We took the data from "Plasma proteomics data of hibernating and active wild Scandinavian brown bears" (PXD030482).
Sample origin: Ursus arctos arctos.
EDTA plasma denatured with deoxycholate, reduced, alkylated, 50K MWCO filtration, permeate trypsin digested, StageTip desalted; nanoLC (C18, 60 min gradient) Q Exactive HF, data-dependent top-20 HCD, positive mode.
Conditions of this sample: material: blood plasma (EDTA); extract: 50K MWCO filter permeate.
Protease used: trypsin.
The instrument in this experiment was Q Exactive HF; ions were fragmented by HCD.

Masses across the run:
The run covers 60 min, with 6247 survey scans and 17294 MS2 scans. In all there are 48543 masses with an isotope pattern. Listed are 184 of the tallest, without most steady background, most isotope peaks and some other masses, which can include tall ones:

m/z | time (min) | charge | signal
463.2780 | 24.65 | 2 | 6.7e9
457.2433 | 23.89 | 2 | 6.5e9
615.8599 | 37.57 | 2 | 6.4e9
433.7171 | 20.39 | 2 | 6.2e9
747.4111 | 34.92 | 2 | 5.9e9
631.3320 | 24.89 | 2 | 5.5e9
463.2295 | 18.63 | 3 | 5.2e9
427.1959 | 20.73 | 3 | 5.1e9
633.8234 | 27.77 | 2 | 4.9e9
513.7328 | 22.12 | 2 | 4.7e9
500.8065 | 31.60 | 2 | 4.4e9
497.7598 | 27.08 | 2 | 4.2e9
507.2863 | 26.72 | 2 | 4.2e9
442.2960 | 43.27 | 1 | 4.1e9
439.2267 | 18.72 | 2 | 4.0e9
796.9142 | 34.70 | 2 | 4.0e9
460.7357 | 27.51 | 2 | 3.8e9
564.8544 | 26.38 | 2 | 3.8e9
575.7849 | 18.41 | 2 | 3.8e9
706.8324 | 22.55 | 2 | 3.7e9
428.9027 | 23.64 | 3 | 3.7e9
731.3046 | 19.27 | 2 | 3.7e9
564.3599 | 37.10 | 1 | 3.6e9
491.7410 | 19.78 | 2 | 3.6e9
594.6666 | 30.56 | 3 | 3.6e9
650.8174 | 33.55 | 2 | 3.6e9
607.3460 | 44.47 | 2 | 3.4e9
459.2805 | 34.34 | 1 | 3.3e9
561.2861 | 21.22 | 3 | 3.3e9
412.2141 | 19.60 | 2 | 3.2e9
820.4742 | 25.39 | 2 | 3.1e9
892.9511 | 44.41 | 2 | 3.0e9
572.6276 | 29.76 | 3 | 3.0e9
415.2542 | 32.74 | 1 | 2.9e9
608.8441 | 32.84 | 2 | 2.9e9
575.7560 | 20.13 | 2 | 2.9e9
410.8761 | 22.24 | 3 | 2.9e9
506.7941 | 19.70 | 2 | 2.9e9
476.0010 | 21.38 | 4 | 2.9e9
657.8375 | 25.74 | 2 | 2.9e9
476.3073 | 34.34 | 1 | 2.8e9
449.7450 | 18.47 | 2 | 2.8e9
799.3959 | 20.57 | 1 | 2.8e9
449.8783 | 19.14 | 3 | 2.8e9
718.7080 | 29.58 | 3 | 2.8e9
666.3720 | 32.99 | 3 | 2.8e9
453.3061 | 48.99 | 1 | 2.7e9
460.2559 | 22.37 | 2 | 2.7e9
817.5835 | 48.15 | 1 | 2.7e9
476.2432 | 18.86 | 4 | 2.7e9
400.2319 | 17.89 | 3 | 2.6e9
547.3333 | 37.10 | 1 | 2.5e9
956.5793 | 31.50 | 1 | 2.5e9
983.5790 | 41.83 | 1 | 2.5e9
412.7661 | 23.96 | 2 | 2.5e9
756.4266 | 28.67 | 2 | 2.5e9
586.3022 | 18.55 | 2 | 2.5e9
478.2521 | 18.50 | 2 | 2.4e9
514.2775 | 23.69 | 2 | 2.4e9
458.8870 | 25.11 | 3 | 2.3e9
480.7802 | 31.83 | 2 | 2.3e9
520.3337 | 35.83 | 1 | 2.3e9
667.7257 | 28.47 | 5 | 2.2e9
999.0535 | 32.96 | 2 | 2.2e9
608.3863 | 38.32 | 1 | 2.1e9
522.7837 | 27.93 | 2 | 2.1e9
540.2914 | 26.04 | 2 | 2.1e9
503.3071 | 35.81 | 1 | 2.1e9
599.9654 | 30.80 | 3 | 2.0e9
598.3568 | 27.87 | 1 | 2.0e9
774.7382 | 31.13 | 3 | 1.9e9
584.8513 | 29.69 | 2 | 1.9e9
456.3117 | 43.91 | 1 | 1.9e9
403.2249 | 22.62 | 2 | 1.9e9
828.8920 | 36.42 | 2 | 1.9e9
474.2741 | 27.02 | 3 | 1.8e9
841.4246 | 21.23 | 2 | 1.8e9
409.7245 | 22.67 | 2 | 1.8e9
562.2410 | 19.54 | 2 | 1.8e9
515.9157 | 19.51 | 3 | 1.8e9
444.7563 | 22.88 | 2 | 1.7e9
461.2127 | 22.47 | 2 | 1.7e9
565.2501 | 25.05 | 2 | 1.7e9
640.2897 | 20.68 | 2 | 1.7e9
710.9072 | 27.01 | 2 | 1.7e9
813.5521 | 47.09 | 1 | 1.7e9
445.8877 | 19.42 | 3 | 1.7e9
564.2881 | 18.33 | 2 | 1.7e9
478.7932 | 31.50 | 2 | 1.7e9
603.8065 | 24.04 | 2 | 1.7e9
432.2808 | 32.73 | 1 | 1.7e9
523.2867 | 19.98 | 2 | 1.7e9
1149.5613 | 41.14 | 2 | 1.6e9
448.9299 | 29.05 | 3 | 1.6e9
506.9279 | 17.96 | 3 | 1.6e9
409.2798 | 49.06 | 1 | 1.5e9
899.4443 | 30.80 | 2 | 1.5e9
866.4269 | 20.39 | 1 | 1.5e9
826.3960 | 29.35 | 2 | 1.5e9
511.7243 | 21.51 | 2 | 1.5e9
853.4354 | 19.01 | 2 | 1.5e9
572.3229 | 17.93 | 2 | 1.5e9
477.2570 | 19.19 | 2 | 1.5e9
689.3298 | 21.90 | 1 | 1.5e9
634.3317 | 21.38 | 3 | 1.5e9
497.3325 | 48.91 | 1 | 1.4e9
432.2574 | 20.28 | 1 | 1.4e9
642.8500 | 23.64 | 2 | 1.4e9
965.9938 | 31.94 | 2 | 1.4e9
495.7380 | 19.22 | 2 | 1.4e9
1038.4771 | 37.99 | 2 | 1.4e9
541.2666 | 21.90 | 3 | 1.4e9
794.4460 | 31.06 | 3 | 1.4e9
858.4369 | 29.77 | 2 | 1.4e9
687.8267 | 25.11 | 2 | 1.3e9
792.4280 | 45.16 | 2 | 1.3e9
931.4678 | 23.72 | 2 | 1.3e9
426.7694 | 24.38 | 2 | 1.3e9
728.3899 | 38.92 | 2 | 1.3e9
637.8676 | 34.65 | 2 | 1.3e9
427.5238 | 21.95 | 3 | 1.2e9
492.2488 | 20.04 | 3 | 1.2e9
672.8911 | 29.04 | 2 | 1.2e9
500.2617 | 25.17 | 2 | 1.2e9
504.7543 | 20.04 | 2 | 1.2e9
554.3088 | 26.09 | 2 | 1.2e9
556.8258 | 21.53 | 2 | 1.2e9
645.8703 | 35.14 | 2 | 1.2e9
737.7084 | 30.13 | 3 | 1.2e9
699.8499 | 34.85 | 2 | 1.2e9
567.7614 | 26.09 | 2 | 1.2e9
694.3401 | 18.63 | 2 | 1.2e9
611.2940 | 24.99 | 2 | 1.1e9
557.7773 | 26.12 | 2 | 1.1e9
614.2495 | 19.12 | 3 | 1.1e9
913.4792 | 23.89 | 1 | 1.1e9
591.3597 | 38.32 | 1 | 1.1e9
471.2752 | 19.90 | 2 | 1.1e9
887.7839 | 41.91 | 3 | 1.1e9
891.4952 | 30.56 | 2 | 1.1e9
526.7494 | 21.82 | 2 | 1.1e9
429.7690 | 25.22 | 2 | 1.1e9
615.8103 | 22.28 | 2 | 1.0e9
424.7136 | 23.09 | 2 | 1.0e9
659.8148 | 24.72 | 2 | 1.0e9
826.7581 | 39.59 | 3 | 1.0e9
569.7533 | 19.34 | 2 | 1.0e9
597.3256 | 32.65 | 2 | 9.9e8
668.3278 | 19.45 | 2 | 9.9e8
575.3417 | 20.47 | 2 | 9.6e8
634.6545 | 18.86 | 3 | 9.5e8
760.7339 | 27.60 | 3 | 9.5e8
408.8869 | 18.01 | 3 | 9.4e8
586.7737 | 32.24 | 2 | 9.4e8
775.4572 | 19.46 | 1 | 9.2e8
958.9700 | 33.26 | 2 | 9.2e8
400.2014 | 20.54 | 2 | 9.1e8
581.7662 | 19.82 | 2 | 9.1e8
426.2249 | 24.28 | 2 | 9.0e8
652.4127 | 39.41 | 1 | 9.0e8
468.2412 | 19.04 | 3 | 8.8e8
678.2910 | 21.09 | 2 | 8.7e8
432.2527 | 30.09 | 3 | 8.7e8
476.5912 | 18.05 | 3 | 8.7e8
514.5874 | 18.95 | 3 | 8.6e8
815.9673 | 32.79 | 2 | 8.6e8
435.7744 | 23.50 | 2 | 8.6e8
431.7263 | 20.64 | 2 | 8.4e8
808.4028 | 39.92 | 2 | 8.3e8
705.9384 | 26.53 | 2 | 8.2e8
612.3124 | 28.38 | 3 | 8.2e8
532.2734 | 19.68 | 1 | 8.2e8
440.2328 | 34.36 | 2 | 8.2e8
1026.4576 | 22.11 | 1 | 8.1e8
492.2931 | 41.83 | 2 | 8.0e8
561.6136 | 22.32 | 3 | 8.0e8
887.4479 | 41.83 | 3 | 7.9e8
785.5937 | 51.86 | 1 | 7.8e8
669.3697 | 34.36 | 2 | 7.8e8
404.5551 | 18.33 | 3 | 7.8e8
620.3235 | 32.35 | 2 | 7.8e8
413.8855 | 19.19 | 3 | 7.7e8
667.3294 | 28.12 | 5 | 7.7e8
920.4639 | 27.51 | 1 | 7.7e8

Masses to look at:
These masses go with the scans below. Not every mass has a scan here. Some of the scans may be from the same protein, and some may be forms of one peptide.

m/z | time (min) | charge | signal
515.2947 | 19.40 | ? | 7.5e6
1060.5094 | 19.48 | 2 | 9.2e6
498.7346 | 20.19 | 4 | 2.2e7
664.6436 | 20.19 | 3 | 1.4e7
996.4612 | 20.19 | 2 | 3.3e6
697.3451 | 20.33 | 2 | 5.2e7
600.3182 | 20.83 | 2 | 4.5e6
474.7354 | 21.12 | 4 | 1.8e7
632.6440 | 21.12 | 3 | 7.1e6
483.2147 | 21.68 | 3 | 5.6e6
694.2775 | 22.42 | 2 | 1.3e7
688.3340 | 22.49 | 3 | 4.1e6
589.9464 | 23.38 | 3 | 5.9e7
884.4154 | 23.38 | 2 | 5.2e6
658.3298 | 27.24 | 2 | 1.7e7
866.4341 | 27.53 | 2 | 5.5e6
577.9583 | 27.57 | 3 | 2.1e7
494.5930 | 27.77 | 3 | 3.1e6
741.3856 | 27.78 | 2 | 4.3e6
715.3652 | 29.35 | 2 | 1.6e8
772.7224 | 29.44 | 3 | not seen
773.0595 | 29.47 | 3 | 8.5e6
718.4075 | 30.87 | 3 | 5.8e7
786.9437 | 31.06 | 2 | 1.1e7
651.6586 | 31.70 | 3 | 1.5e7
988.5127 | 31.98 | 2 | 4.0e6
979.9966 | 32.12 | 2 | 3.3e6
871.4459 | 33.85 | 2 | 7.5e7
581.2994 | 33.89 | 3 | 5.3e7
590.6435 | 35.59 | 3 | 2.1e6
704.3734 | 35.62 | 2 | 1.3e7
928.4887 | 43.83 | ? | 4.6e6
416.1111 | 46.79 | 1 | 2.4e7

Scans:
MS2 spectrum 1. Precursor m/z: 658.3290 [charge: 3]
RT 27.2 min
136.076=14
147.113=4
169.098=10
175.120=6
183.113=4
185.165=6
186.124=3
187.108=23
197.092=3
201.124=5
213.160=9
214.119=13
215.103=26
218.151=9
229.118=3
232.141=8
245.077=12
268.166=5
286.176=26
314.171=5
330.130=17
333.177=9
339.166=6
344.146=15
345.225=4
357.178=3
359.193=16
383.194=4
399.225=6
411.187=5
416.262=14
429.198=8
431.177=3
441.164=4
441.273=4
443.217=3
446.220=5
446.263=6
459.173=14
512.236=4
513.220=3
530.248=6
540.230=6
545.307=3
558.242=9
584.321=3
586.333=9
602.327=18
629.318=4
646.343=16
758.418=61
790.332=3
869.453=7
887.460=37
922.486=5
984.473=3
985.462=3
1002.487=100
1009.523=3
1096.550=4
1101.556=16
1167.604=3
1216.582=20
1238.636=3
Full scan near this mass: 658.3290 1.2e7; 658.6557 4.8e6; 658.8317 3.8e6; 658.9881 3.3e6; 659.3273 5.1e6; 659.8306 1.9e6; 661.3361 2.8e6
Assignment: QSNNKYAASSYLSLSPDK
Confidence: 0.90
Other possibilities: none
Protein: Ig-like domain-containing protein (A0A452QAK1, Ursus americanus)
Peak identities:
Imm-Y	136.08
y1	147.11
y4-NH3^2	215.10
y3	359.19
y4-NH3	429.20
y4	446.22
y6-NH3	629.32
y6	646.34
y8	922.49
y9	1009.52
y10	1096.55
y11	1167.60
y12	1238.64

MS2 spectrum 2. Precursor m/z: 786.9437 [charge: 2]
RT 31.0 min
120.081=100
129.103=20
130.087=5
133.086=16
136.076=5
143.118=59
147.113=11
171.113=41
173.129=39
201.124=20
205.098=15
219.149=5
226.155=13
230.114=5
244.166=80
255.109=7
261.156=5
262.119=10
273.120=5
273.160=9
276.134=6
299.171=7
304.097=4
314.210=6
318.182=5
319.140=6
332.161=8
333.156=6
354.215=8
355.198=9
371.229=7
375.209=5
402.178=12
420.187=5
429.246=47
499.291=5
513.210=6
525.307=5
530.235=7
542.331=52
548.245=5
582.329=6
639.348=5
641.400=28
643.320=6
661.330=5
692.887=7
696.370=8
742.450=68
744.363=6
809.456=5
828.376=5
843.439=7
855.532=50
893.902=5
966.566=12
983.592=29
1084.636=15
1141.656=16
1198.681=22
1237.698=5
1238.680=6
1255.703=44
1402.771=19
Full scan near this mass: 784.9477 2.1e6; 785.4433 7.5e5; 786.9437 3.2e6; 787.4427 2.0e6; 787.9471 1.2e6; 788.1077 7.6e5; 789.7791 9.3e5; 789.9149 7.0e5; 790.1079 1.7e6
Assignment: AVFGGGTQLTVLGQPK
Confidence: 0.99
Other possibilities: none
Protein: Ig-like domain-containing protein (A0A452QAK1, Ursus americanus)
Peak identities:
Imm-F	120.08
y1-H2O	129.10
y1-NH3	130.09
a2	143.12
y1	147.11
b2	171.11
internal-TV-CO	173.13
internal-TV	201.12
internal-FG	205.10
y2-H2O	226.16
internal-TQ	230.11
y2	244.17
internal-FGG	262.12
internal-GGGT	273.12
internal-LGQ	299.17
internal-LTV	314.21
b3	318.18
internal-FGGG	319.14
y3-H2O	354.22
y3-NH3	355.20
internal-TVLG	371.23
y4	429.25
y5-NH3	525.31
y5	542.33
y6	641.40
y14-H2O^2	692.89
y7	742.45
y8	855.53
y9-NH3	966.57
y9	983.59
y10	1084.64
y11	1141.66
y12	1198.68
y13-H2O	1237.70
y13-NH3	1238.68
y13	1255.70
y14	1402.77

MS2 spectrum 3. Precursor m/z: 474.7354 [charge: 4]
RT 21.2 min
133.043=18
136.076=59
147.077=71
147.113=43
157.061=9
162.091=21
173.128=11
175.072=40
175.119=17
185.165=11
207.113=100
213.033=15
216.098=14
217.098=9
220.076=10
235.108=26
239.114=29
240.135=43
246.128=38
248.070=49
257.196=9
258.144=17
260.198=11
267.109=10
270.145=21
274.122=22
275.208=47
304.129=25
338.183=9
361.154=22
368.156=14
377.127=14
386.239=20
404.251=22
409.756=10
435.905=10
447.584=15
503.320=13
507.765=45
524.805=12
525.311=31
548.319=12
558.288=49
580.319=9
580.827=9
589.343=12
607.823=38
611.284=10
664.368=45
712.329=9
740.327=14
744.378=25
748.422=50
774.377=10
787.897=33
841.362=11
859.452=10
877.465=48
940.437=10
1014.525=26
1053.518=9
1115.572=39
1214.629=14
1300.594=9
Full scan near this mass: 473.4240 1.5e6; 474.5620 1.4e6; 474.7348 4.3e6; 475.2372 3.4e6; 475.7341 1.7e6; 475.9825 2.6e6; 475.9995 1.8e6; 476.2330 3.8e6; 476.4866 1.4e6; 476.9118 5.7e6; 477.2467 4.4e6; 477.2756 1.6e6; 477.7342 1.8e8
Assignment: SSFSC[Carbamidomethyl]LVTHEGSTVEKK
Confidence: 0.99
Other possibilities: none
Protein: Ig-like domain-containing protein (A0A452QAK1, Ursus americanus)
Peak identities:
Imm-C(cam)	133.04
a2	147.08
y1	147.11
b2-H2O	157.06
b2	175.07
internal-SF-CO	207.11
internal-SF-H2O	217.10
internal-SC[Carbamidomethyl]-CO	220.08
internal-SF	235.11
internal-TH	239.11
internal-EK-H2O	240.14
internal-C[Carbamidomethyl]L-CO	246.13
internal-SC[Carbamidomethyl]	248.07
y2-H2O	257.20
internal-EK	258.14
internal-HE	267.11
internal-C[Carbamidomethyl]L	274.12
y2	275.21
b3-H2O	304.13
internal-VTH	338.18
internal-SC[Carbamidomethyl]L	361.15
internal-THE	368.16
y3-H2O	386.24
y3	404.25
y4	503.32
y9^2	507.77
y10^2	558.29
y11^2	607.82
y12^2	664.37
y13^2	744.38
y7	748.42
y14^2	787.90
y8-H2O	859.45
y8	877.47
y9	1014.53
y10	1115.57
y11	1214.63

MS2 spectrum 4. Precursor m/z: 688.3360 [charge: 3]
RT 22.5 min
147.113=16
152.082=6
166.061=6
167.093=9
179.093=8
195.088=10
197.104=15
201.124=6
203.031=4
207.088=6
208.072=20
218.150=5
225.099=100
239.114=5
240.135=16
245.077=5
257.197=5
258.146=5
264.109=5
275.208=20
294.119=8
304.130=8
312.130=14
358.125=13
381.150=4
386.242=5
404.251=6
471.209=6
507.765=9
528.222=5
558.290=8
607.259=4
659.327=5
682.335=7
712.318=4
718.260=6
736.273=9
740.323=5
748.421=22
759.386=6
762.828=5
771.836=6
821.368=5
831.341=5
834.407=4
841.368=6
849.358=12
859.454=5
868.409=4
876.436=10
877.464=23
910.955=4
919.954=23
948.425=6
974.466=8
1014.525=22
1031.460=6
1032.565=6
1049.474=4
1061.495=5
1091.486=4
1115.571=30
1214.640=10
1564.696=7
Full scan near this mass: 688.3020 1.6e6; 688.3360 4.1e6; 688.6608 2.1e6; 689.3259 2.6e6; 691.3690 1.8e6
Relative to scan 3, this peptide measures about 167.07 Da heavier. The peaks in common include scan 3's y3, y7, y8, y9, y9^2, y10, y10^2 and y11.
Assignment: SHSSFSCLVTHEGSTVEKK
Confidence: 0.99
Other possibilities: none
Protein: Ig-like domain-containing protein (A0A452QAK1, Ursus americanus)
Peak identities:
y1	147.11
a2	197.10
internal-VT	201.12
b2-H2O	207.09
b2	225.10
internal-TH	239.11
internal-EK-H2O	240.14
y2-H2O	257.20
internal-EK	258.15
y2	275.21
b3-H2O	294.12
b3	312.13
b4-H2O	381.15
y3-H2O	386.24
y3	404.25
y9^2	507.77
b5-H2O	528.22
y10^2	558.29
y18^3	659.33
p-H2O^3	682.34
b7-H2O	718.26
b7	736.27
y7	748.42
y14^2	759.39
b15-H2O^2	771.84
b16-H2O^2	821.37
b8-H2O	831.34
b8	849.36
y8-H2O	859.45
y16^2	876.44
y8	877.46
y17-H2O^2	910.96
y17^2	919.95
b9	948.43
y9	1014.53
b10-H2O	1031.46
b10	1049.47
y10	1115.57
y11	1214.64

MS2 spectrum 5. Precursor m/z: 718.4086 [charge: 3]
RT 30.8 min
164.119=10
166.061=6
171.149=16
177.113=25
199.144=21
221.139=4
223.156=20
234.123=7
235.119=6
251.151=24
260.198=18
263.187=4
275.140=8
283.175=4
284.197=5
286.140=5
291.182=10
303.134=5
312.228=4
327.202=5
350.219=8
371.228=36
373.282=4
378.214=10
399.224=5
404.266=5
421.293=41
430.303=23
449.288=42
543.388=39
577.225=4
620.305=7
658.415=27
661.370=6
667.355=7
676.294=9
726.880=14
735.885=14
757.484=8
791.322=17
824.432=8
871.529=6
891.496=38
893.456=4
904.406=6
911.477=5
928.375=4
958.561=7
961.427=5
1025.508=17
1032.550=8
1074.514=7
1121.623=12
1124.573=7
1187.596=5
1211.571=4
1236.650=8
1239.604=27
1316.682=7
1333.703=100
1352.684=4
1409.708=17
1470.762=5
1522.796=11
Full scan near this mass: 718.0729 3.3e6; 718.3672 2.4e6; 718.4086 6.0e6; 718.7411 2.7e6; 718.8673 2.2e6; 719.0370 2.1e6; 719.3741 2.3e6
Assignment: unidentified

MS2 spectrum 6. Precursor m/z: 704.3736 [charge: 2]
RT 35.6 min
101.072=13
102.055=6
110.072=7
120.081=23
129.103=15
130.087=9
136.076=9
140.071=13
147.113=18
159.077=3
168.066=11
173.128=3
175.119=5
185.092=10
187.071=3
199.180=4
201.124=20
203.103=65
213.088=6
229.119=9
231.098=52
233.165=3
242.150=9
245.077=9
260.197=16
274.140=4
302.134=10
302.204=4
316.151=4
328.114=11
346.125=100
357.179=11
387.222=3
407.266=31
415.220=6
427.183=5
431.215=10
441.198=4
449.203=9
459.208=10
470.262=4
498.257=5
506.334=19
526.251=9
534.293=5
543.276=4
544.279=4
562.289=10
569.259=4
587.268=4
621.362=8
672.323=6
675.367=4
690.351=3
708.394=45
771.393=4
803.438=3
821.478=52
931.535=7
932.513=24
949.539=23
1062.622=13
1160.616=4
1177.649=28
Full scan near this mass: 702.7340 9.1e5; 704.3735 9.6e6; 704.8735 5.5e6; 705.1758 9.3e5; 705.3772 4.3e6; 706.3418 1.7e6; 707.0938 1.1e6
Assignment: TEDLQLSDVFLK
Confidence: 0.99
Other possibilities: none
Protein: Complement component C6 (C6, A0A452RW31, Ursus americanus)
Peak identities:
Imm-Q	101.07
Imm-E	102.06
Imm-F	120.08
y1-H2O	129.10
y1-NH3	130.09
y1	147.11
internal-LS-CO	173.13
internal-LS	201.12
a2	203.10
b2-H2O	213.09
internal-DL	229.12
b2	231.10
internal-LQ	242.15
internal-ED	245.08
y2	260.20
internal-SDV	302.13
internal-LSD	316.15
b3-H2O	328.11
b3	346.13
internal-DLQ	357.18
y3	407.27
internal-LSDV	415.22
a4	431.22
b4-H2O	441.20
internal-SDVF	449.20
b4	459.21
internal-DLQL	470.26
y4	506.33
b5-H2O	569.26
b5	587.27
y5	621.36
y6	708.39
y7	821.48
y8-H2O	931.54
y8-NH3	932.51
y8	949.54
y9	1062.62
y10-NH3	1160.62
y10	1177.65

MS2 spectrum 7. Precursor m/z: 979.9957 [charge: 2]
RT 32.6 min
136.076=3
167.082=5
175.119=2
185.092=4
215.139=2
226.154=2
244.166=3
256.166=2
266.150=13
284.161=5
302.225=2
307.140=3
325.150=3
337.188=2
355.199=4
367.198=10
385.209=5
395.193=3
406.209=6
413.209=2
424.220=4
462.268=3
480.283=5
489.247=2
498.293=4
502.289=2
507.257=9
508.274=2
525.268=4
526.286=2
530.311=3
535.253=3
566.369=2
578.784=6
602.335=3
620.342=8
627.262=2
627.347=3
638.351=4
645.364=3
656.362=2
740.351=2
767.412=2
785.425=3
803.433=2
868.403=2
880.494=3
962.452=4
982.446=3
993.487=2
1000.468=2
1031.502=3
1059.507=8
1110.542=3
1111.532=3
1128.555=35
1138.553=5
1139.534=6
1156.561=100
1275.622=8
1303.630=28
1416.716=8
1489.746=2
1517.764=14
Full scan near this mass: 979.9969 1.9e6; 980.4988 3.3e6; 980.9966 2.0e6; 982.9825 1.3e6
Assignment: SAPSVTLFPPSS[Formyl]EELGANK
Confidence: 0.35
Other possibilities: none
Protein: a variant or close relative of Ig-like domain-containing protein (A0A452QAK1, Ursus americanus), if the peptide is right
Peak identities:
internal-PS-H2O	167.08
internal-PS	185.09
internal-TL	215.14
internal-PSV-H2O	266.15
internal-PSV	284.16
b4-H2O	325.15
internal-APSV	355.20
b5-H2O	424.22
b6-H2O	525.27
y11^2	578.78
b7-H2O	638.35
internal-PSVTLF	645.36
b7	656.36
b8-H2O	785.43
b8	803.43
y9	962.45
y10	1059.51
y11-H2O	1138.55
y11-NH3	1139.53
y11	1156.56
y12	1303.63
y13	1416.72
y14	1517.76

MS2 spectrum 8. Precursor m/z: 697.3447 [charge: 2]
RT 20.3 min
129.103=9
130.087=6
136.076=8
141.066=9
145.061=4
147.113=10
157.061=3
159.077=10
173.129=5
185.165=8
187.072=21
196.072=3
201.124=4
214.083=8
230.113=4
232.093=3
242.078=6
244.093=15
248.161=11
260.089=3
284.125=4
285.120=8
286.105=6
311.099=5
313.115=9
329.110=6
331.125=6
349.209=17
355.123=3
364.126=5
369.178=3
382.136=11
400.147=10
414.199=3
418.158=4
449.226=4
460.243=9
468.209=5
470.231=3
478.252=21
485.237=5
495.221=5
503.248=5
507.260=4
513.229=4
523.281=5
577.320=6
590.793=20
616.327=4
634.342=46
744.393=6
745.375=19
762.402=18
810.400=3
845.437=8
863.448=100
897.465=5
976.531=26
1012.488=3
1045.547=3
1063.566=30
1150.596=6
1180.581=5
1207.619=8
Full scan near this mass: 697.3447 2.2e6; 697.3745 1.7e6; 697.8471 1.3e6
Assignment: ADGSSITQGVETTK
Confidence: 0.99
Other possibilities: none
Protein: Ig-like domain-containing protein (A0A452QAK1, Ursus americanus)
Peak identities:
y1-H2O	129.10
y1-NH3	130.09
internal-GS	145.06
y1	147.11
a2	159.08
internal-SI-CO	173.13
b2	187.07
internal-SI	201.12
internal-GSS-H2O	214.08
internal-TQ	230.11
internal-GSS	232.09
internal-DGS-H2O	242.08
b3	244.09
y2	248.16
internal-DGS	260.09
b4-H2O	313.12
b4	331.13
y3	349.21
b5-H2O	400.15
internal-QGVE	414.20
b5	418.16
y4-H2O	460.24
y4	478.25
b6-H2O	513.23
y10-H2O^2	523.28
y5	577.32
y6-H2O	616.33
y6	634.34
y7-H2O	744.39
y7-NH3	745.38
y7	762.40
y8-H2O	845.44
y8	863.45
y9	976.53
y10-H2O	1045.55
y10	1063.57
y11	1150.60
y12	1207.62

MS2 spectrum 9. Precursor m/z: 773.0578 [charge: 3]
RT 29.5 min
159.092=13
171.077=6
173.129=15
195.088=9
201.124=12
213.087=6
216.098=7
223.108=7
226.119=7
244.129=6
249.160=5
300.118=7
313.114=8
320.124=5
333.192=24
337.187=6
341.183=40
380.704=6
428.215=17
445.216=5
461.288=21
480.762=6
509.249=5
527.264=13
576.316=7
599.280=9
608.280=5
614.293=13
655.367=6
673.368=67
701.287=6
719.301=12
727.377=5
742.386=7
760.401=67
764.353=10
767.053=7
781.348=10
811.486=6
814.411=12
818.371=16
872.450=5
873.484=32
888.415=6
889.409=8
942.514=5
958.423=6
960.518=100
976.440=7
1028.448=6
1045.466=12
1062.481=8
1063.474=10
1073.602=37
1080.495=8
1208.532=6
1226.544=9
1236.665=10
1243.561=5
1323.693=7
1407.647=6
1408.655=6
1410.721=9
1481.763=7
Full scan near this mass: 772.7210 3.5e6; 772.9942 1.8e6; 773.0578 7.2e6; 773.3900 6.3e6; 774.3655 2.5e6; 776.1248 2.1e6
Assignment: QSNN[Deamidated]KYVASSYLSLSPDKWK selected as M+1
Confidence: 0.50
Other possibilities: QSN[Deamidated]NKYVASSYLSLSPDKWK selected as M+1 (0.40)
Protein: a variant or close relative of Ig-like domain-containing protein (A0A452QAK1, Ursus americanus)
Peak identities (best match):
Imm-W	159.09
internal-LS-CO	173.13
internal-LS	201.12
internal-PD	213.09
b2	216.10
internal-N[Deamidated]K	244.13
internal-SPD	300.12
b3-NH3	313.11
y2	333.19
y5^2	337.19
internal-PDK	341.18
y6^2	380.70
internal-SPDK	428.22
y3	461.29
y8^2	480.76
internal-PDKW	527.26
y4	576.32
y5	673.37
b6-NH3	719.30
y6-H2O	742.39
y6	760.40
p-NH3^3	767.05
b7-NH3	818.37
y15^2	872.45
y7	873.48
b8-H2O	888.42
b8-NH3	889.41
y8-H2O	942.51
y8	960.52
b9-NH3	976.44
b10-H2O	1062.48
b10-NH3	1063.47
y9	1073.60
b10	1080.50
b11-NH3	1226.54
y10	1236.67
b11	1243.56
y11	1323.69
y12	1410.72
y13	1481.76

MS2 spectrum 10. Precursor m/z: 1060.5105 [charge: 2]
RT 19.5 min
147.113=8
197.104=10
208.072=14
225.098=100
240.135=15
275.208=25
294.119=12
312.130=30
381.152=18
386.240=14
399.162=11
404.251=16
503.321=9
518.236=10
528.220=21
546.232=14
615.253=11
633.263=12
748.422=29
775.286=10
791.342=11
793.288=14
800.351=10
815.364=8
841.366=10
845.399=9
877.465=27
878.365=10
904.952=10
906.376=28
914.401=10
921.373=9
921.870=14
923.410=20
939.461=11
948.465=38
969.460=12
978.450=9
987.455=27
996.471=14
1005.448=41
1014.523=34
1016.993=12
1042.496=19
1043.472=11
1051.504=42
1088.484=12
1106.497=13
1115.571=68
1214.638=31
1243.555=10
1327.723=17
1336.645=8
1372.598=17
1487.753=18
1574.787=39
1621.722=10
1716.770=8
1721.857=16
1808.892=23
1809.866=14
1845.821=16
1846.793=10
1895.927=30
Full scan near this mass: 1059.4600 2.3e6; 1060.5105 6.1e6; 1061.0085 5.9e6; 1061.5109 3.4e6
Relative to scan 4, the neutral mass is about 57.02 Da heavier. Recurring here: scan 4's y1, y2, y3, y7, y8, y9, y10 and y11. Moved by the same mass, divided by the ion's charge: that scan's b7 to 793.29, b8 to 906.38, b9 to 1005.45, b10 to 1106.50, y16^2 to 904.95.
Assignment: SHSSFSC[Carbamidomethyl]LVTHEGSTVEKK
Confidence: 0.99
Other possibilities: none
Protein: Ig-like domain-containing protein (A0A452QAK1, Ursus americanus)
Peak identities:
y1	147.11
a2	197.10
b2	225.10
y2	275.21
b3-H2O	294.12
b3	312.13
b4-H2O	381.15
y3-H2O	386.24
b4	399.16
y3	404.25
y4	503.32
a5	518.24
b5-H2O	528.22
b5	546.23
b6-H2O	615.25
b6	633.26
y7	748.42
b7-H2O	775.29
b7	793.29
b15-H2O^2	800.35
y8	877.47
y16^2	904.95
b8	906.38
b17-H2O^2	914.40
b17^2	923.41
y17-H2O^2	939.46
y17^2	948.47
b18-H2O^2	978.45
b18^2	987.46
b9	1005.45
y9	1014.52
y18^2	1016.99
p-H2O^2	1051.50
b10-H2O	1088.48
b10	1106.50
y10	1115.57
y11	1214.64
b11	1243.56
y12	1327.72
b12	1372.60
y13	1487.75
y14	1574.79
b16	1716.77
y15	1721.86
y16	1808.89
b17	1845.82
y17	1895.93

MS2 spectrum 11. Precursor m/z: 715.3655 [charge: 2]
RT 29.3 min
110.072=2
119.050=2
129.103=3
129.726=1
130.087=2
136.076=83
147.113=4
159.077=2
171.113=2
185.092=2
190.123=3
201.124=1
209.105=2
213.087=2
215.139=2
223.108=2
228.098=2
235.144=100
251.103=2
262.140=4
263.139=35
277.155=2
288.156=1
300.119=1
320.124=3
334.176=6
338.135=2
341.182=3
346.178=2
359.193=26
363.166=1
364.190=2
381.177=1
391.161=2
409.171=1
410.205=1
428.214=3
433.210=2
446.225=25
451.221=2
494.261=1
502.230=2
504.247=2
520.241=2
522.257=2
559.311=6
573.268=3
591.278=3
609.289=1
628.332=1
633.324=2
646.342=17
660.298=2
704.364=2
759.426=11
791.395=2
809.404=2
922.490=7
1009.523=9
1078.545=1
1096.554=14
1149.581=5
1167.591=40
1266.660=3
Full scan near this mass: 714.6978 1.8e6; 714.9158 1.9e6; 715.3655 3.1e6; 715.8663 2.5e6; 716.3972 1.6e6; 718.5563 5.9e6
Assignment: YVASSYLSLSPDK
Confidence: 0.99
Other possibilities: none
Protein: a variant or close relative of Ig-like domain-containing protein (A0A452QAK1, Ursus americanus)
Peak identities:
y1-H2O	129.10
y1-NH3	130.09
Imm-Y	136.08
y1	147.11
internal-AS	159.08
internal-VA	171.11
internal-SP	185.09
internal-LS	201.12
internal-PD	213.09
internal-SY-CO	223.11
a2	235.14
internal-SY	251.10
y2	262.14
b2	263.14
internal-YL	277.16
internal-SLS	288.16
internal-SPD	300.12
internal-SSY-H2O	320.12
b3	334.18
internal-SSY	338.14
y3-H2O	341.18
internal-SYL-H2O	346.18
y3	359.19
internal-SYL	364.19
internal-ASSY	409.17
y4-H2O	428.21
y4	446.23
internal-SSYL	451.22
y5	559.31
y6-H2O	628.33
y6	646.34
y7	759.43
y8	922.49
y9	1009.52
y10-H2O	1078.55
y10	1096.55
y11-H2O	1149.58
y11	1167.59
y12	1266.66

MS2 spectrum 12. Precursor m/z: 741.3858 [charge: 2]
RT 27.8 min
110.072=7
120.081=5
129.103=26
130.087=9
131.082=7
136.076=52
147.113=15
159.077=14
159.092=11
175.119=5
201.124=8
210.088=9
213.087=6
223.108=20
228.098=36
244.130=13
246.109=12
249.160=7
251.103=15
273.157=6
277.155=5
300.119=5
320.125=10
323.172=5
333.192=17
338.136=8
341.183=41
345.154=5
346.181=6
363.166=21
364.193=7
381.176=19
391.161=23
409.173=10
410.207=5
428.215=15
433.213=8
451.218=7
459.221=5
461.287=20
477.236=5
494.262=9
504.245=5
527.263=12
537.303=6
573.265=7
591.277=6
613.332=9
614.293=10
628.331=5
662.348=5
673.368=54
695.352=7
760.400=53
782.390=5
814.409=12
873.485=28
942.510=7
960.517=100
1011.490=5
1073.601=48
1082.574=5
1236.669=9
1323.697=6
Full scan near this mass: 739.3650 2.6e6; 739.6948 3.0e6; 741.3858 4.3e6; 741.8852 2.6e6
Assignment: ASSYLSLSPDKWK
Confidence: 0.99
Other possibilities: none
Protein: Ig-like domain-containing protein (A0A452QAK1, Ursus americanus)
Peak identities:
y1-H2O	129.10
y1-NH3	130.09
a2	131.08
Imm-Y	136.08
y1	147.11
b2	159.08
Imm-W	159.09
internal-LS	201.12
internal-PD	213.09
internal-SY-CO	223.11
b3-H2O	228.10
internal-DK	244.13
b3	246.11
internal-YL-CO	249.16
internal-SY	251.10
internal-YL	277.16
internal-SPD	300.12
internal-SSY-H2O	320.13
y2	333.19
internal-SSY	338.14
internal-PDK	341.18
a4	381.18
b4-H2O	391.16
b4	409.17
internal-SPDK	428.22
internal-SSYL	451.22
y3	461.29
b5-H2O	504.25
internal-PDKW	527.26
y9^2	537.30
b6-H2O	591.28
y11^2	662.35
y5	673.37
y6	760.40
y7	873.49
y8-H2O	942.51
y8	960.52
y9	1073.60
y10	1236.67
y11	1323.70

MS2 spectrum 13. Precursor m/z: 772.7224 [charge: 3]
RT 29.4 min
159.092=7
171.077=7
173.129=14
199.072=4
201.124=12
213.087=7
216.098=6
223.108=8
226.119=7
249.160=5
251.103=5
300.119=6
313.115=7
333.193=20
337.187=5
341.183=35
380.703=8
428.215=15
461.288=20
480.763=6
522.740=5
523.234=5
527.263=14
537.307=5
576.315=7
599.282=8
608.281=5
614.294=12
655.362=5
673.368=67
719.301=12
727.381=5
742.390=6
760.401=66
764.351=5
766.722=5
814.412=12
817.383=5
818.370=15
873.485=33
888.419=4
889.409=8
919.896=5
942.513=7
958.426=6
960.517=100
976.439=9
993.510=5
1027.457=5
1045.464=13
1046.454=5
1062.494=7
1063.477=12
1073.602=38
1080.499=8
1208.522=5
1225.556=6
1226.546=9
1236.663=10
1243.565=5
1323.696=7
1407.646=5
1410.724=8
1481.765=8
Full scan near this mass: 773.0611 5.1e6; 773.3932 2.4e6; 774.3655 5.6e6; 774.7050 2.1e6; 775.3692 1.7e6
Relative to scan 12, this peptide measures about 834.39 Da heavier. Shared peaks include scan 12's y5, y6, y7, y8, y9, y9^2, y10 and y11. Shifted by that mass: that scan's b3 to 1080.50 (b10 here), b4 to 1243.57 (b11 here).
Assignment: QSN[Deamidated]NKYVASSYLSLSPDKWK
Confidence: 0.55
Other possibilities: QSNN[Deamidated]KYVASSYLSLSPDKWK (0.40)
The doubt is over which residue is modified.
Protein: a variant or close relative of Ig-like domain-containing protein (A0A452QAK1, Ursus americanus)
Peak identities (best match):
Imm-W	159.09
internal-LS-CO	173.13
b2-NH3	199.07
internal-LS	201.12
internal-PD	213.09
b2	216.10
internal-SY-CO	223.11
internal-SY	251.10
internal-SPD	300.12
b3-H2O	313.12
y2	333.19
y5^2	337.19
internal-PDK	341.18
y6^2	380.70
internal-SPDK	428.22
y3	461.29
y8^2	480.76
internal-PDKW	527.26
y9^2	537.31
y4	576.32
y5-H2O	655.36
y5	673.37
b6-NH3	719.30
y6-H2O	742.39
y6	760.40
p-H2O^3	766.72
b7-H2O	817.38
b7-NH3	818.37
y7	873.49
b8-H2O	888.42
b8-NH3	889.41
y8-H2O	942.51
y8	960.52
b9-NH3	976.44
b10-H2O	1062.49
b10-NH3	1063.48
y9	1073.60
b10	1080.50
b11-H2O	1225.56
b11-NH3	1226.55
y10	1236.66
b11	1243.57
y11	1323.70
y12	1410.72
y13	1481.77

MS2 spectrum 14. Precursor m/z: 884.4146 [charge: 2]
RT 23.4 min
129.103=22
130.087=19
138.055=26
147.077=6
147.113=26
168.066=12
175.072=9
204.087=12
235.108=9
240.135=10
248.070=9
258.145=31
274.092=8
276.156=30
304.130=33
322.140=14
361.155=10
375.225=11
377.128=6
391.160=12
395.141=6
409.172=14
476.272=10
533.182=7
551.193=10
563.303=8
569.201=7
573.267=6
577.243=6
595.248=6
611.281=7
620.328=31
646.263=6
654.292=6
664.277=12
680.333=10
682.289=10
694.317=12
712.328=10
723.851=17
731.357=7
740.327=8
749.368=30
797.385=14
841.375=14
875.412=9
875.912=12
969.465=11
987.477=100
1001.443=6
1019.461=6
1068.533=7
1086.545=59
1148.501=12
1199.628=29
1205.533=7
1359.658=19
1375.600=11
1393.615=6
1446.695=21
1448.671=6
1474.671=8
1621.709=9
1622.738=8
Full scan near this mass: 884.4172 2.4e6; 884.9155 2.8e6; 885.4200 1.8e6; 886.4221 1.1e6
Relative to scan 3, the neutral mass is about 128.10 Da lighter. The peaks in common include that scan's b2 and y1. Moved by the same mass: scan 3's y3 to 276.16 (y2 here), y4 to 375.23 (y3 here), y7 to 620.33 (y6 here), y8 to 749.37 (y7 here), y10 to 987.48 (y9 here).
Assignment: SSFSC[Carbamidomethyl]LVTHEGSTVEK
Confidence: 0.99
Other possibilities: none
Protein: Ig-like domain-containing protein (A0A452QAK1, Ursus americanus)
Peak identities:
y1-H2O	129.10
y1-NH3	130.09
a2	147.08
y1	147.11
b2	175.07
internal-SF	235.11
internal-SC[Carbamidomethyl]	248.07
y2-H2O	258.15
y2	276.16
b3-H2O	304.13
b3	322.14
internal-SC[Carbamidomethyl]L	361.16
y3	375.23
internal-FSC[Carbamidomethyl]-H2O	377.13
b4-H2O	391.16
internal-FSC[Carbamidomethyl]	395.14
b4	409.17
y4	476.27
b5-H2O	551.19
y5	563.30
b5	569.20
y6	620.33
a6	654.29
b6-H2O	664.28
y12^2	680.33
b6	682.29
y13^2	723.85
y7-H2O	731.36
y7	749.37
y14^2	797.39
p-H2O^2	875.41
p-H2O^2 iso1	875.91
y9-H2O	969.47
y9	987.48
b9-H2O	1001.44
b9	1019.46
y10-H2O	1068.53
y10	1086.55
b10	1148.50
y11	1199.63
b11	1205.53
y12	1359.66
b13-H2O	1375.60
b13	1393.62
y13	1446.70
b14-H2O	1474.67
b15	1621.71

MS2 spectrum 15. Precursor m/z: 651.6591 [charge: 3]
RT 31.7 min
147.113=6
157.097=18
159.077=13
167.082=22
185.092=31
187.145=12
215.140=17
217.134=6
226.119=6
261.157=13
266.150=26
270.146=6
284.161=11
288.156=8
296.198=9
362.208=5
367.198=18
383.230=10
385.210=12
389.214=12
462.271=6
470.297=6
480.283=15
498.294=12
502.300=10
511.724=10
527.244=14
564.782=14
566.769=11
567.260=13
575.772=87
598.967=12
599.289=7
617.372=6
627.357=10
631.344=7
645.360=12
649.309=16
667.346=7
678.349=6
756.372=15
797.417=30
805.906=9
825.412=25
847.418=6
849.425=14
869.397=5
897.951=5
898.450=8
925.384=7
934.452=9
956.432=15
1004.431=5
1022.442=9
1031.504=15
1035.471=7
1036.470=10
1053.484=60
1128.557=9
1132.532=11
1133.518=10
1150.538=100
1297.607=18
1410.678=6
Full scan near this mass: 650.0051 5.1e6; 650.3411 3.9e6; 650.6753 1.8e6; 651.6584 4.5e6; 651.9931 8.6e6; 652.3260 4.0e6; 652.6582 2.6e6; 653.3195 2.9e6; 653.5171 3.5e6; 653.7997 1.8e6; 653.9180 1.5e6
Assignment: SAPSVTLFPPSSEELGANK plus a sodium ion in place of a proton (+21.982 Da), site not determined
Confidence: 0.90
Other possibilities: none
Protein: a variant or close relative of Ig-like domain-containing protein (A0A452QAK1, Ursus americanus)
Peak identities:
y1	147.11
internal-PS-CO	157.10
b2	159.08
internal-PS-H2O	167.08
internal-PS	185.09
internal-TL-CO	187.15
internal-TL	215.14
y2	261.16
internal-PSV-H2O	266.15
internal-SVT-H2O	270.15
internal-PSV	284.16
internal-SVT	288.16
internal-TLF	362.21
internal-PSVT	385.21
y4	389.21
internal-PSVTL	498.29
y5	502.30
y10^2	527.24
y11-H2O^2	566.77
y11-NH3^2	567.26
y11^2	575.77
y17^3	598.97
y6	631.34
internal-PSVTLF	645.36
y12^2	649.31
y14^2	756.37
y15^2	805.91
y16^2	849.43
y8	869.40
y17^2	897.95
y17^2 iso1	898.45
y9	956.43
y10-H2O	1035.47
y10	1053.48
y11-H2O	1132.53
y11-NH3	1133.52
y11	1150.54
y12	1297.61
y13	1410.68

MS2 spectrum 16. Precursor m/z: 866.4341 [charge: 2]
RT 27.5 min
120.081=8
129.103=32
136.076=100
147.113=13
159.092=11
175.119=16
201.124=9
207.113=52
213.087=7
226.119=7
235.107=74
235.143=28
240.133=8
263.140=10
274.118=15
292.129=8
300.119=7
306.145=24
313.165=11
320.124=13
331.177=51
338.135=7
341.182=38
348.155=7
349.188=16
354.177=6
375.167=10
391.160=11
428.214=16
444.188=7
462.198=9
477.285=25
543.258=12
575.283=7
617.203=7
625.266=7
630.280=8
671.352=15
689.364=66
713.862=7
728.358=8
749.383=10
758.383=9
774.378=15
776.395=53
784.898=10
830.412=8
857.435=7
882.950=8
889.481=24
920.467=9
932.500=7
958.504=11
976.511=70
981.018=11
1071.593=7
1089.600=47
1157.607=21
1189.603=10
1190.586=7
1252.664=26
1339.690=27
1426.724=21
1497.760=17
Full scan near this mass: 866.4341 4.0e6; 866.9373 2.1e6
Assignment: YAASSYLSLSPDKW[Oxidation]K
Confidence: 0.90
Other possibilities: none
Protein: Ig-like domain-containing protein (A0A452QAK1, Ursus americanus)
Peak identities:
y1-H2O	129.10
Imm-Y	136.08
y1	147.11
Imm-W	159.09
internal-LS	201.12
a2	207.11
internal-PD	213.09
b2	235.11
internal-SPD	300.12
b3	306.15
internal-SSY-H2O	320.12
y2-H2O	331.18
internal-SSY	338.14
internal-PDK	341.18
y2	349.19
b4-H2O	375.17
internal-SPDK	428.21
b5-H2O	462.20
y3	477.29
internal-PDKW[Oxidation]	543.26
y4-NH3	575.28
b6-H2O	625.27
y5-H2O	671.35
y5	689.36
y12^2	713.86
y13^2	749.38
y6-H2O	758.38
y6	776.40
y14^2	784.90
p-H2O^2	857.44
y7	889.48
y8-H2O	958.50
y8	976.51
y9-H2O	1071.59
y9	1089.60
y10	1252.66
y11	1339.69
y12	1426.72
y13	1497.76

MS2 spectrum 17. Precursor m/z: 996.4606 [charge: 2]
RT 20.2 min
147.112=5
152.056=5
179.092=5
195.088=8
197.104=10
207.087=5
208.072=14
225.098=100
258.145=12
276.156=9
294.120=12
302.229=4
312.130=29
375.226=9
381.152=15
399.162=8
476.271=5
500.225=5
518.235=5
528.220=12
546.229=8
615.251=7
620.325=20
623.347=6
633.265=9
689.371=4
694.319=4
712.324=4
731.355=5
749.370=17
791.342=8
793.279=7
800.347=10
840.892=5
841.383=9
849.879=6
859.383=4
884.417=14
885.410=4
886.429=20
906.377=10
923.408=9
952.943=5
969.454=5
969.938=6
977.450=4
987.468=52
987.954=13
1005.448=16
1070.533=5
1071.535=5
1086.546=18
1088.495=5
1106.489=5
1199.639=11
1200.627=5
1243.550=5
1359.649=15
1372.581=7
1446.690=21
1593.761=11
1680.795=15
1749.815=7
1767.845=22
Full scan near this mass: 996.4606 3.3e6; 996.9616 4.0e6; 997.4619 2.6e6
Against scan 4, the neutral mass is about 71.08 Da lighter. The peaks in common include scan 4's b2, b3 and y1. Shifted by that mass, divided by the ion's charge: scan 4's y16^2 to 840.89 (y15^2 here), y17^2 to 884.42 (y16^2 here).
Assignment: SHSSFSC[Carbamidomethyl]LVTHEGSTVEK
Confidence: 0.99
Other possibilities: none
Protein: Ig-like domain-containing protein (A0A452QAK1, Ursus americanus)
Peak identities:
y1	147.11
a2	197.10
b2-H2O	207.09
b2	225.10
y2-H2O	258.15
y2	276.16
b3-H2O	294.12
b3	312.13
y3	375.23
b4-H2O	381.15
b4	399.16
y4	476.27
a5	518.24
b5-H2O	528.22
b5	546.23
b6-H2O	615.25
y6	620.33
b6	633.27
y7-H2O	731.36
y7	749.37
b7	793.28
b15-H2O^2	800.35
y15^2	840.89
b16-H2O^2	849.88
y16^2	884.42
y8	886.43
b8	906.38
b17^2	923.41
y17^2	952.94
y9-H2O	969.45
a9	977.45
y9	987.47
p-NH3^2	987.95
b9	1005.45
y10	1086.55
b10-H2O	1088.50
b10	1106.49
y11	1199.64
b11	1243.55
y12	1359.65
b12	1372.58
y13	1446.69
y14	1593.76
y15	1680.80
y16-H2O	1749.82
y16	1767.85

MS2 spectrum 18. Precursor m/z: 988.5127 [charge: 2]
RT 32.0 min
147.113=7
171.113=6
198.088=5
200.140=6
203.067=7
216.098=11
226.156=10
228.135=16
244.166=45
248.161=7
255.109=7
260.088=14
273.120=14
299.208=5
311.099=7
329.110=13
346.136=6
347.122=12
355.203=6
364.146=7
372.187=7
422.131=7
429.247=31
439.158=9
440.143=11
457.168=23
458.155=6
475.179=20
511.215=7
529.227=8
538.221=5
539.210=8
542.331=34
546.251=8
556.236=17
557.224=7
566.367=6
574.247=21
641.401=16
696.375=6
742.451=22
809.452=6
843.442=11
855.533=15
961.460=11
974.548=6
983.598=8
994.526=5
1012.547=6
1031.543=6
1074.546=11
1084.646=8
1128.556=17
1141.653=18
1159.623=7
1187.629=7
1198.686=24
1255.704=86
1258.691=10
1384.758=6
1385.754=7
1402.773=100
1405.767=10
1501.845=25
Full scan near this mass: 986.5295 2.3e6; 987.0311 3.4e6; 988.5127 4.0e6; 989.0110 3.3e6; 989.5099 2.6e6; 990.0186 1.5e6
Assignment: QC[Carbamidomethyl]WVFGGGTQLTVLGQPK
Confidence: 0.99
Other possibilities: none
Protein: a variant or close relative of Ig-like domain-containing protein (A0A452QAK1, Ursus americanus)
Peak identities:
y1	147.11
internal-LG	171.11
internal-GGT-H2O	198.09
internal-GGT	216.10
y2-H2O	226.16
y2	244.17
internal-GGGT	273.12
y3-NH3	355.20
y4	429.25
b3-H2O	457.17
b3-NH3	458.16
b3	475.18
y5	542.33
a4	546.25
b4-H2O	556.24
b4-NH3	557.22
b4	574.25
y6	641.40
y7	742.45
y8	855.53
y9	983.60
y10	1084.65
y11	1141.65
y12	1198.69
y13	1255.70
y14-H2O	1384.76
y14-NH3	1385.75
y14	1402.77
y15	1501.85

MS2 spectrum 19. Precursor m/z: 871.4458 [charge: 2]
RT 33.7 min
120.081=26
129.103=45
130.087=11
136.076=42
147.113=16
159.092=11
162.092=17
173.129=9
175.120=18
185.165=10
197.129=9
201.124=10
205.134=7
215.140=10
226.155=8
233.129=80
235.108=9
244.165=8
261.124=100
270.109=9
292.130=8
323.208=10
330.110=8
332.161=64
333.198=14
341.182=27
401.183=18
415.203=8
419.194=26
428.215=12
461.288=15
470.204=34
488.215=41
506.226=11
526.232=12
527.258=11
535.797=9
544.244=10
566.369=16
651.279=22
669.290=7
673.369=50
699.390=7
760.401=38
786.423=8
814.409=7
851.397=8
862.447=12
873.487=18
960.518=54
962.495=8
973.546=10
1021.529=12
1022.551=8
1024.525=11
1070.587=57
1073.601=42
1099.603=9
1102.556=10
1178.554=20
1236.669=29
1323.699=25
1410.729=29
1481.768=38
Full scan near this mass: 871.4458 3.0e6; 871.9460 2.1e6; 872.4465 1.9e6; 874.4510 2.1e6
Compared with scan 12, the neutral mass is about 260.12 Da heavier. The peaks in common include that scan's y3, y5, y6, y7, y8, y9, y10 and y11. Shifted by that mass: scan 12's b2 to 419.19 (b4 here), b3 to 506.23 (b5 here), b4 to 669.29 (b6 here).
Assignment: [Delta:H(2)C(2)]-YAASSYLSLSPDKWK
Confidence: 0.85
Other possibilities: none
Protein: Ig-like domain-containing protein (A0A452QAK1, Ursus americanus)
Peak identities:
y1-H2O	129.10
y1-NH3	130.09
Imm-Y	136.08
y1	147.11
Imm-W	159.09
a1	162.09
internal-LS-CO	173.13
internal-LS	201.12
a2	233.13
b2	261.12
b3	332.16
internal-PDK	341.18
b4-H2O	401.18
b4	419.19
internal-SPDK	428.22
y3	461.29
b5-H2O	488.22
b5	506.23
b6-H2O	651.28
b6	669.29
y5	673.37
y6	760.40
b8-H2O	851.40
p-H2O^2	862.45
y7	873.49
y8	960.52
y9	1073.60
y10	1236.67
y11	1323.70
y12	1410.73
y13	1481.77

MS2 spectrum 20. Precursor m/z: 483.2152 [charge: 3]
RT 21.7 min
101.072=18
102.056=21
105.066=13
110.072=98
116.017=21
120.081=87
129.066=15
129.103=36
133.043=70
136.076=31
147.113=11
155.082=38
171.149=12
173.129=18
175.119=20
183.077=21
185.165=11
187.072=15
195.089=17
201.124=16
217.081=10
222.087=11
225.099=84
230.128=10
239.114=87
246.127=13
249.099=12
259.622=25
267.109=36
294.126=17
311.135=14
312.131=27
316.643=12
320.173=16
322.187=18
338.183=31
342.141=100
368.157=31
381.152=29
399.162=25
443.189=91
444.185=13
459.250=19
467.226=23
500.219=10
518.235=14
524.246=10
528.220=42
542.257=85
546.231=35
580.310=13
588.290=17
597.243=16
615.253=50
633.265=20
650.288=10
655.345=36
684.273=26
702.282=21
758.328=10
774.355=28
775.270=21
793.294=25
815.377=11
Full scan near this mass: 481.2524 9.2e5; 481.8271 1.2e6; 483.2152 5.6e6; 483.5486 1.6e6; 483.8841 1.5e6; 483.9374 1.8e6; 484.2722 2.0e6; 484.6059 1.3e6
Against scan 17, this peptide measures about 544.28 Da lighter. Shared peaks include that scan's b2, b3, b4, b5, b6 and b7. Shifted by that mass: scan 17's y8 to 342.14 (y3 here), y9 to 443.19 (y4 here), y10 to 542.26 (y5 here), y11 to 655.35 (y6 here), y12 to 815.38 (y7 here).
Assignment: SHSSFSC[Carbamidomethyl]LVTHEG
Confidence: 0.99
Other possibilities: none
Protein: Ig-like domain-containing protein (A0A452QAK1, Ursus americanus)
Peak identities:
Imm-E	102.06
Imm-H	110.07
Imm-F	120.08
Imm-C(cam)	133.04
internal-VT-CO	173.13
y2-H2O	187.07
internal-VT	201.12
b2	225.10
internal-TH	239.11
internal-HE-H2O	249.10
internal-HE	267.11
b3	312.13
internal-VTH-H2O	320.17
internal-VTH	338.18
y3	342.14
internal-THE	368.16
b4-H2O	381.15
b4	399.16
y4	443.19
internal-VTHE	467.23
a5	518.24
y5-H2O	524.25
b5-H2O	528.22
y5	542.26
b5	546.23
b6-H2O	615.25
b6	633.27
y6	655.35
b7	793.29
y7	815.38

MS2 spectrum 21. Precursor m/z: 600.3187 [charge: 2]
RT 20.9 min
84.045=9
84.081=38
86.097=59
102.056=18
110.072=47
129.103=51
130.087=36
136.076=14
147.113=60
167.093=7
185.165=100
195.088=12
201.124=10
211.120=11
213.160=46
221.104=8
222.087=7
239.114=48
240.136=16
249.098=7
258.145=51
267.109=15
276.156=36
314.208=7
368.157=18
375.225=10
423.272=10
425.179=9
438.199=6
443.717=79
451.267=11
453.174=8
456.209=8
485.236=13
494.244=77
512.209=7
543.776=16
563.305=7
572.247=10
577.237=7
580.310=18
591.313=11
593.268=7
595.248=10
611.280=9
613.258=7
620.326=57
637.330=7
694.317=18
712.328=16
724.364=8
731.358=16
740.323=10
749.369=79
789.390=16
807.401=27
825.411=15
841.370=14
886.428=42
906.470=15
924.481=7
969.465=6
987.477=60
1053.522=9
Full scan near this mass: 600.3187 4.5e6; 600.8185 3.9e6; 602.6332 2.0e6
Compared with scan 14, the neutral mass is about 568.19 Da lighter. The peaks in common include scan 14's y1, y2, y3, y5, y6, y7 and y9. Shifted by that mass: scan 14's b9 to 451.27 (b4 here), b10 to 580.31 (b5 here), b11 to 637.33 (b6 here), b13 to 825.41 (b8 here), b15 to 1053.52 (b10 here).
Assignment: LVTHEGSTVEK
Confidence: 0.99
Other possibilities: none
Protein: Ig-like domain-containing protein (A0A452QAK1, Ursus americanus)
Peak identities:
Imm-E-H2O	84.05
Imm-K-NH3	84.08
Imm-L/I	86.10
Imm-E	102.06
Imm-H	110.07
y1-H2O	129.10
y1-NH3	130.09
y1	147.11
a2	185.17
internal-VT	201.12
internal-TH-CO	211.12
b2	213.16
internal-TH-H2O	221.10
internal-TH	239.11
internal-HE-H2O	249.10
y2-H2O	258.15
internal-HE	267.11
y2	276.16
b3	314.21
internal-THE	368.16
y3	375.23
a4	423.27
internal-THEG	425.18
y8^2	443.72
b4	451.27
y9-H2O^2	485.24
y9^2	494.24
y10^2	543.78
y5	563.31
b5	580.31
p-H2O^2	591.31
y6	620.33
b6	637.33
b7	724.36
y7-H2O	731.36
y7	749.37
b8-H2O	807.40
b8	825.41
y8	886.43
b9-H2O	906.47
b9	924.48
y9-H2O	969.47
y9	987.48
b10	1053.52

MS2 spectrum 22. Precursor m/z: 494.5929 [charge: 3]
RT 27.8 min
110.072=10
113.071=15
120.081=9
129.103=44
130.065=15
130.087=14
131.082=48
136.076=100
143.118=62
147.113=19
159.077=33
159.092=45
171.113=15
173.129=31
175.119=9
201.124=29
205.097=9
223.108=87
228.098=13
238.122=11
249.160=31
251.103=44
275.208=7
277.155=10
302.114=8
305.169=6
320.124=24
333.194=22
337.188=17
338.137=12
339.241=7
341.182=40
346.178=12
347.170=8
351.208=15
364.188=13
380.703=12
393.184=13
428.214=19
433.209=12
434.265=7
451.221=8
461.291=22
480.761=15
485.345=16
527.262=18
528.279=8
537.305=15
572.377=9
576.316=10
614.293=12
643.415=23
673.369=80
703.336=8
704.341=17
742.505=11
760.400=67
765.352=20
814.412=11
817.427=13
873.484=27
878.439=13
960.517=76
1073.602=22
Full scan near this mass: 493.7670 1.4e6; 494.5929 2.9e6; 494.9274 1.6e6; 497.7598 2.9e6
Same neutral mass as scan 12, at another charge and at about the same time. The peaks in common include scan 12's y2, y3, y5, y6, y7, y8, y9 and y9^2.
Assignment: ASSYLSLSPDKWK
Confidence: 0.99
Other possibilities: none
Protein: Ig-like domain-containing protein (A0A452QAK1, Ursus americanus)
Peak identities:
y1-H2O	129.10
y1-NH3	130.09
a2	131.08
Imm-Y	136.08
y1	147.11
b2	159.08
Imm-W	159.09
internal-LS-CO	173.13
internal-LS	201.12
internal-SY-CO	223.11
b3-H2O	228.10
internal-YL-CO	249.16
internal-SY	251.10
internal-YL	277.16
internal-SSY-H2O	320.12
y2	333.19
y5^2	337.19
internal-SSY	338.14
internal-PDK	341.18
internal-SYL-H2O	346.18
internal-SYL	364.19
y6^2	380.70
internal-SPDK	428.21
internal-SSYL	451.22
y3	461.29
y8^2	480.76
internal-PDKW	527.26
y9^2	537.31
y4	576.32
y5	673.37
y6	760.40
y7	873.48
y8	960.52
y9	1073.60

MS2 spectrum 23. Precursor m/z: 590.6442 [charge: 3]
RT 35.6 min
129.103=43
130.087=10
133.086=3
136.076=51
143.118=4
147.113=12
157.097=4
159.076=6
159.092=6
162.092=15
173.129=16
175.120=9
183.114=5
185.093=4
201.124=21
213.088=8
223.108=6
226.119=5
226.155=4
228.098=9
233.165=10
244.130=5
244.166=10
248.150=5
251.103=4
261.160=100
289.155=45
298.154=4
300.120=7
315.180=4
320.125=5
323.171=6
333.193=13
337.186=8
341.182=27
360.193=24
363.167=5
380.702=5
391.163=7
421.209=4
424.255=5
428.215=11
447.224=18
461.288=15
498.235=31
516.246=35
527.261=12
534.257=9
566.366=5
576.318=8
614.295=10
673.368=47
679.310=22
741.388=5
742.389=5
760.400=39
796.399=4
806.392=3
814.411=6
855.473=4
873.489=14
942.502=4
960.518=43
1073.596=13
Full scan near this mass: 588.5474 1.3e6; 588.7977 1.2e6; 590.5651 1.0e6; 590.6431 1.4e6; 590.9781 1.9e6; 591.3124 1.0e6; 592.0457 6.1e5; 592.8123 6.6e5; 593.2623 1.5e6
Compared with scan 12, this peptide measures about 288.15 Da heavier. Recurring here: that scan's y1, y2, y3, y5, y6, y7, y8 and y9. Shifted by that mass: that scan's b2 to 447.22 (b4 here), b3 to 534.26 (b5 here).
Assignment: [Delta:H(2)C(2)]-YVASSYLSLSPDKWK
Confidence: 0.90
Other possibilities: none
Protein: a variant or close relative of Ig-like domain-containing protein (A0A452QAK1, Ursus americanus)
Peak identities:
y1-H2O	129.10
y1-NH3	130.09
Imm-Y	136.08
y1	147.11
internal-SP-CO	157.10
internal-AS	159.08
Imm-W	159.09
a1	162.09
internal-LS-CO	173.13
internal-LS-H2O	183.11
internal-SP	185.09
internal-LS	201.12
internal-PD	213.09
internal-SY-CO	223.11
internal-DK	244.13
internal-SY	251.10
a2	261.16
b2	289.16
internal-SPD	300.12
y2-H2O	315.18
y2	333.19
y5^2	337.19
internal-PDK	341.18
b3	360.19
y6^2	380.70
internal-SPDK	428.22
b4	447.22
y3	461.29
b5-H2O	516.25
internal-PDKW	527.26
b5	534.26
y4	576.32
y5	673.37
b6-H2O	679.31
y13^2	741.39
y6-H2O	742.39
y6	760.40
y7-H2O	855.47
y7	873.49
y8-H2O	942.50
y8	960.52
y9	1073.60

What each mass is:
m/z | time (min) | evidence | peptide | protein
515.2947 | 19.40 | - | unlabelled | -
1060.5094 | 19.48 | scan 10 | SHSSFSC[Carbamidomethyl]LVTHEGSTVEKK | Ig-like domain-containing protein (A0A452QAK1)
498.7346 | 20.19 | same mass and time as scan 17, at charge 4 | SHSSFSC[Carbamidomethyl]LVTHEGSTVEK | Ig-like domain-containing protein (A0A452QAK1)
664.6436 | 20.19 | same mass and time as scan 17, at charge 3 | SHSSFSC[Carbamidomethyl]LVTHEGSTVEK | Ig-like domain-containing protein (A0A452QAK1)
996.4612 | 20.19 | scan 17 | SHSSFSC[Carbamidomethyl]LVTHEGSTVEK | Ig-like domain-containing protein (A0A452QAK1)
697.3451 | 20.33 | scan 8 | ADGSSITQGVETTK | Ig-like domain-containing protein (A0A452QAK1)
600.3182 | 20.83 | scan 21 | LVTHEGSTVEK | Ig-like domain-containing protein (A0A452QAK1)
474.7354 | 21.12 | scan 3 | SSFSC[Carbamidomethyl]LVTHEGSTVEKK | Ig-like domain-containing protein (A0A452QAK1)
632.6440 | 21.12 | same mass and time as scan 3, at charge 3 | SSFSC[Carbamidomethyl]LVTHEGSTVEKK | Ig-like domain-containing protein (A0A452QAK1)
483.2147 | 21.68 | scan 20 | SHSSFSC[Carbamidomethyl]LVTHEG | Ig-like domain-containing protein (A0A452QAK1)
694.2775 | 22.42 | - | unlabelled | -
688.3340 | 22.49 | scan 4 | SHSSFSCLVTHEGSTVEKK | Ig-like domain-containing protein (A0A452QAK1)
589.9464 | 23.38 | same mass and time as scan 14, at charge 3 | SSFSC[Carbamidomethyl]LVTHEGSTVEK | Ig-like domain-containing protein (A0A452QAK1)
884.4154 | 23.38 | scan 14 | SSFSC[Carbamidomethyl]LVTHEGSTVEK | Ig-like domain-containing protein (A0A452QAK1)
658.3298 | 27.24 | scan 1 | QSNNKYAASSYLSLSPDK | Ig-like domain-containing protein (A0A452QAK1)
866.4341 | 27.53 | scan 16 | YAASSYLSLSPDKW[Oxidation]K | Ig-like domain-containing protein (A0A452QAK1)
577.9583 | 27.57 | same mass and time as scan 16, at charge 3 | YAASSYLSLSPDKW[Oxidation]K | Ig-like domain-containing protein (A0A452QAK1)
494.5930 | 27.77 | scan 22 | ASSYLSLSPDKWK | Ig-like domain-containing protein (A0A452QAK1)
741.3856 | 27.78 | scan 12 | ASSYLSLSPDKWK | Ig-like domain-containing protein (A0A452QAK1)
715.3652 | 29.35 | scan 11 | YVASSYLSLSPDK | a variant or close relative of Ig-like domain-containing protein (A0A452QAK1)
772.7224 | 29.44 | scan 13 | QSN[Deamidated]NKYVASSYLSLSPDKWK (site uncertain) | a variant or close relative of Ig-like domain-containing protein (A0A452QAK1)
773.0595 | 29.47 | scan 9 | QSNN[Deamidated]KYVASSYLSLSPDKWK selected as M+1 (uncertain) | a variant or close relative of Ig-like domain-containing protein (A0A452QAK1)
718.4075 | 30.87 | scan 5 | unlabelled | -
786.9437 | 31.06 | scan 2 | AVFGGGTQLTVLGQPK | Ig-like domain-containing protein (A0A452QAK1)
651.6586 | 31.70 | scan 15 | SAPSVTLFPPSSEELGANK with a sodium ion in place of a proton (+21.982 Da); the site is not settled | a variant or close relative of Ig-like domain-containing protein (A0A452QAK1)
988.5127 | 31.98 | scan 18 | QC[Carbamidomethyl]WVFGGGTQLTVLGQPK | a variant or close relative of Ig-like domain-containing protein (A0A452QAK1)
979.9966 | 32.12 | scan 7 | SAPSVTLFPPSS[Formyl]EELGANK (only a guess) | a variant or close relative of Ig-like domain-containing protein (A0A452QAK1), if the peptide is right
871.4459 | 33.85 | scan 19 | [Delta:H(2)C(2)]-YAASSYLSLSPDKWK | Ig-like domain-containing protein (A0A452QAK1)
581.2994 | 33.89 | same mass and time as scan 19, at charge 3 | [Delta:H(2)C(2)]-YAASSYLSLSPDKWK | Ig-like domain-containing protein (A0A452QAK1)
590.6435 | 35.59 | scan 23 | [Delta:H(2)C(2)]-YVASSYLSLSPDKWK | a variant or close relative of Ig-like domain-containing protein (A0A452QAK1)
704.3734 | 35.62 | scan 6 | TEDLQLSDVFLK | Complement component C6 (A0A452RW31)
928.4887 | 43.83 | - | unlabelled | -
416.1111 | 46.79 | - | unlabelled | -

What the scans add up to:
- Scans 1, 2, 3, 4, 8, 9, 10, 11, 12, 13, 14, 15, 16, 17, 18, 19, 20, 21, 22 and 23: 16 peptides of Ig-like domain-containing protein (A0A452QAK1, Ursus americanus) or of its close relatives. Scan 7 may belong here too.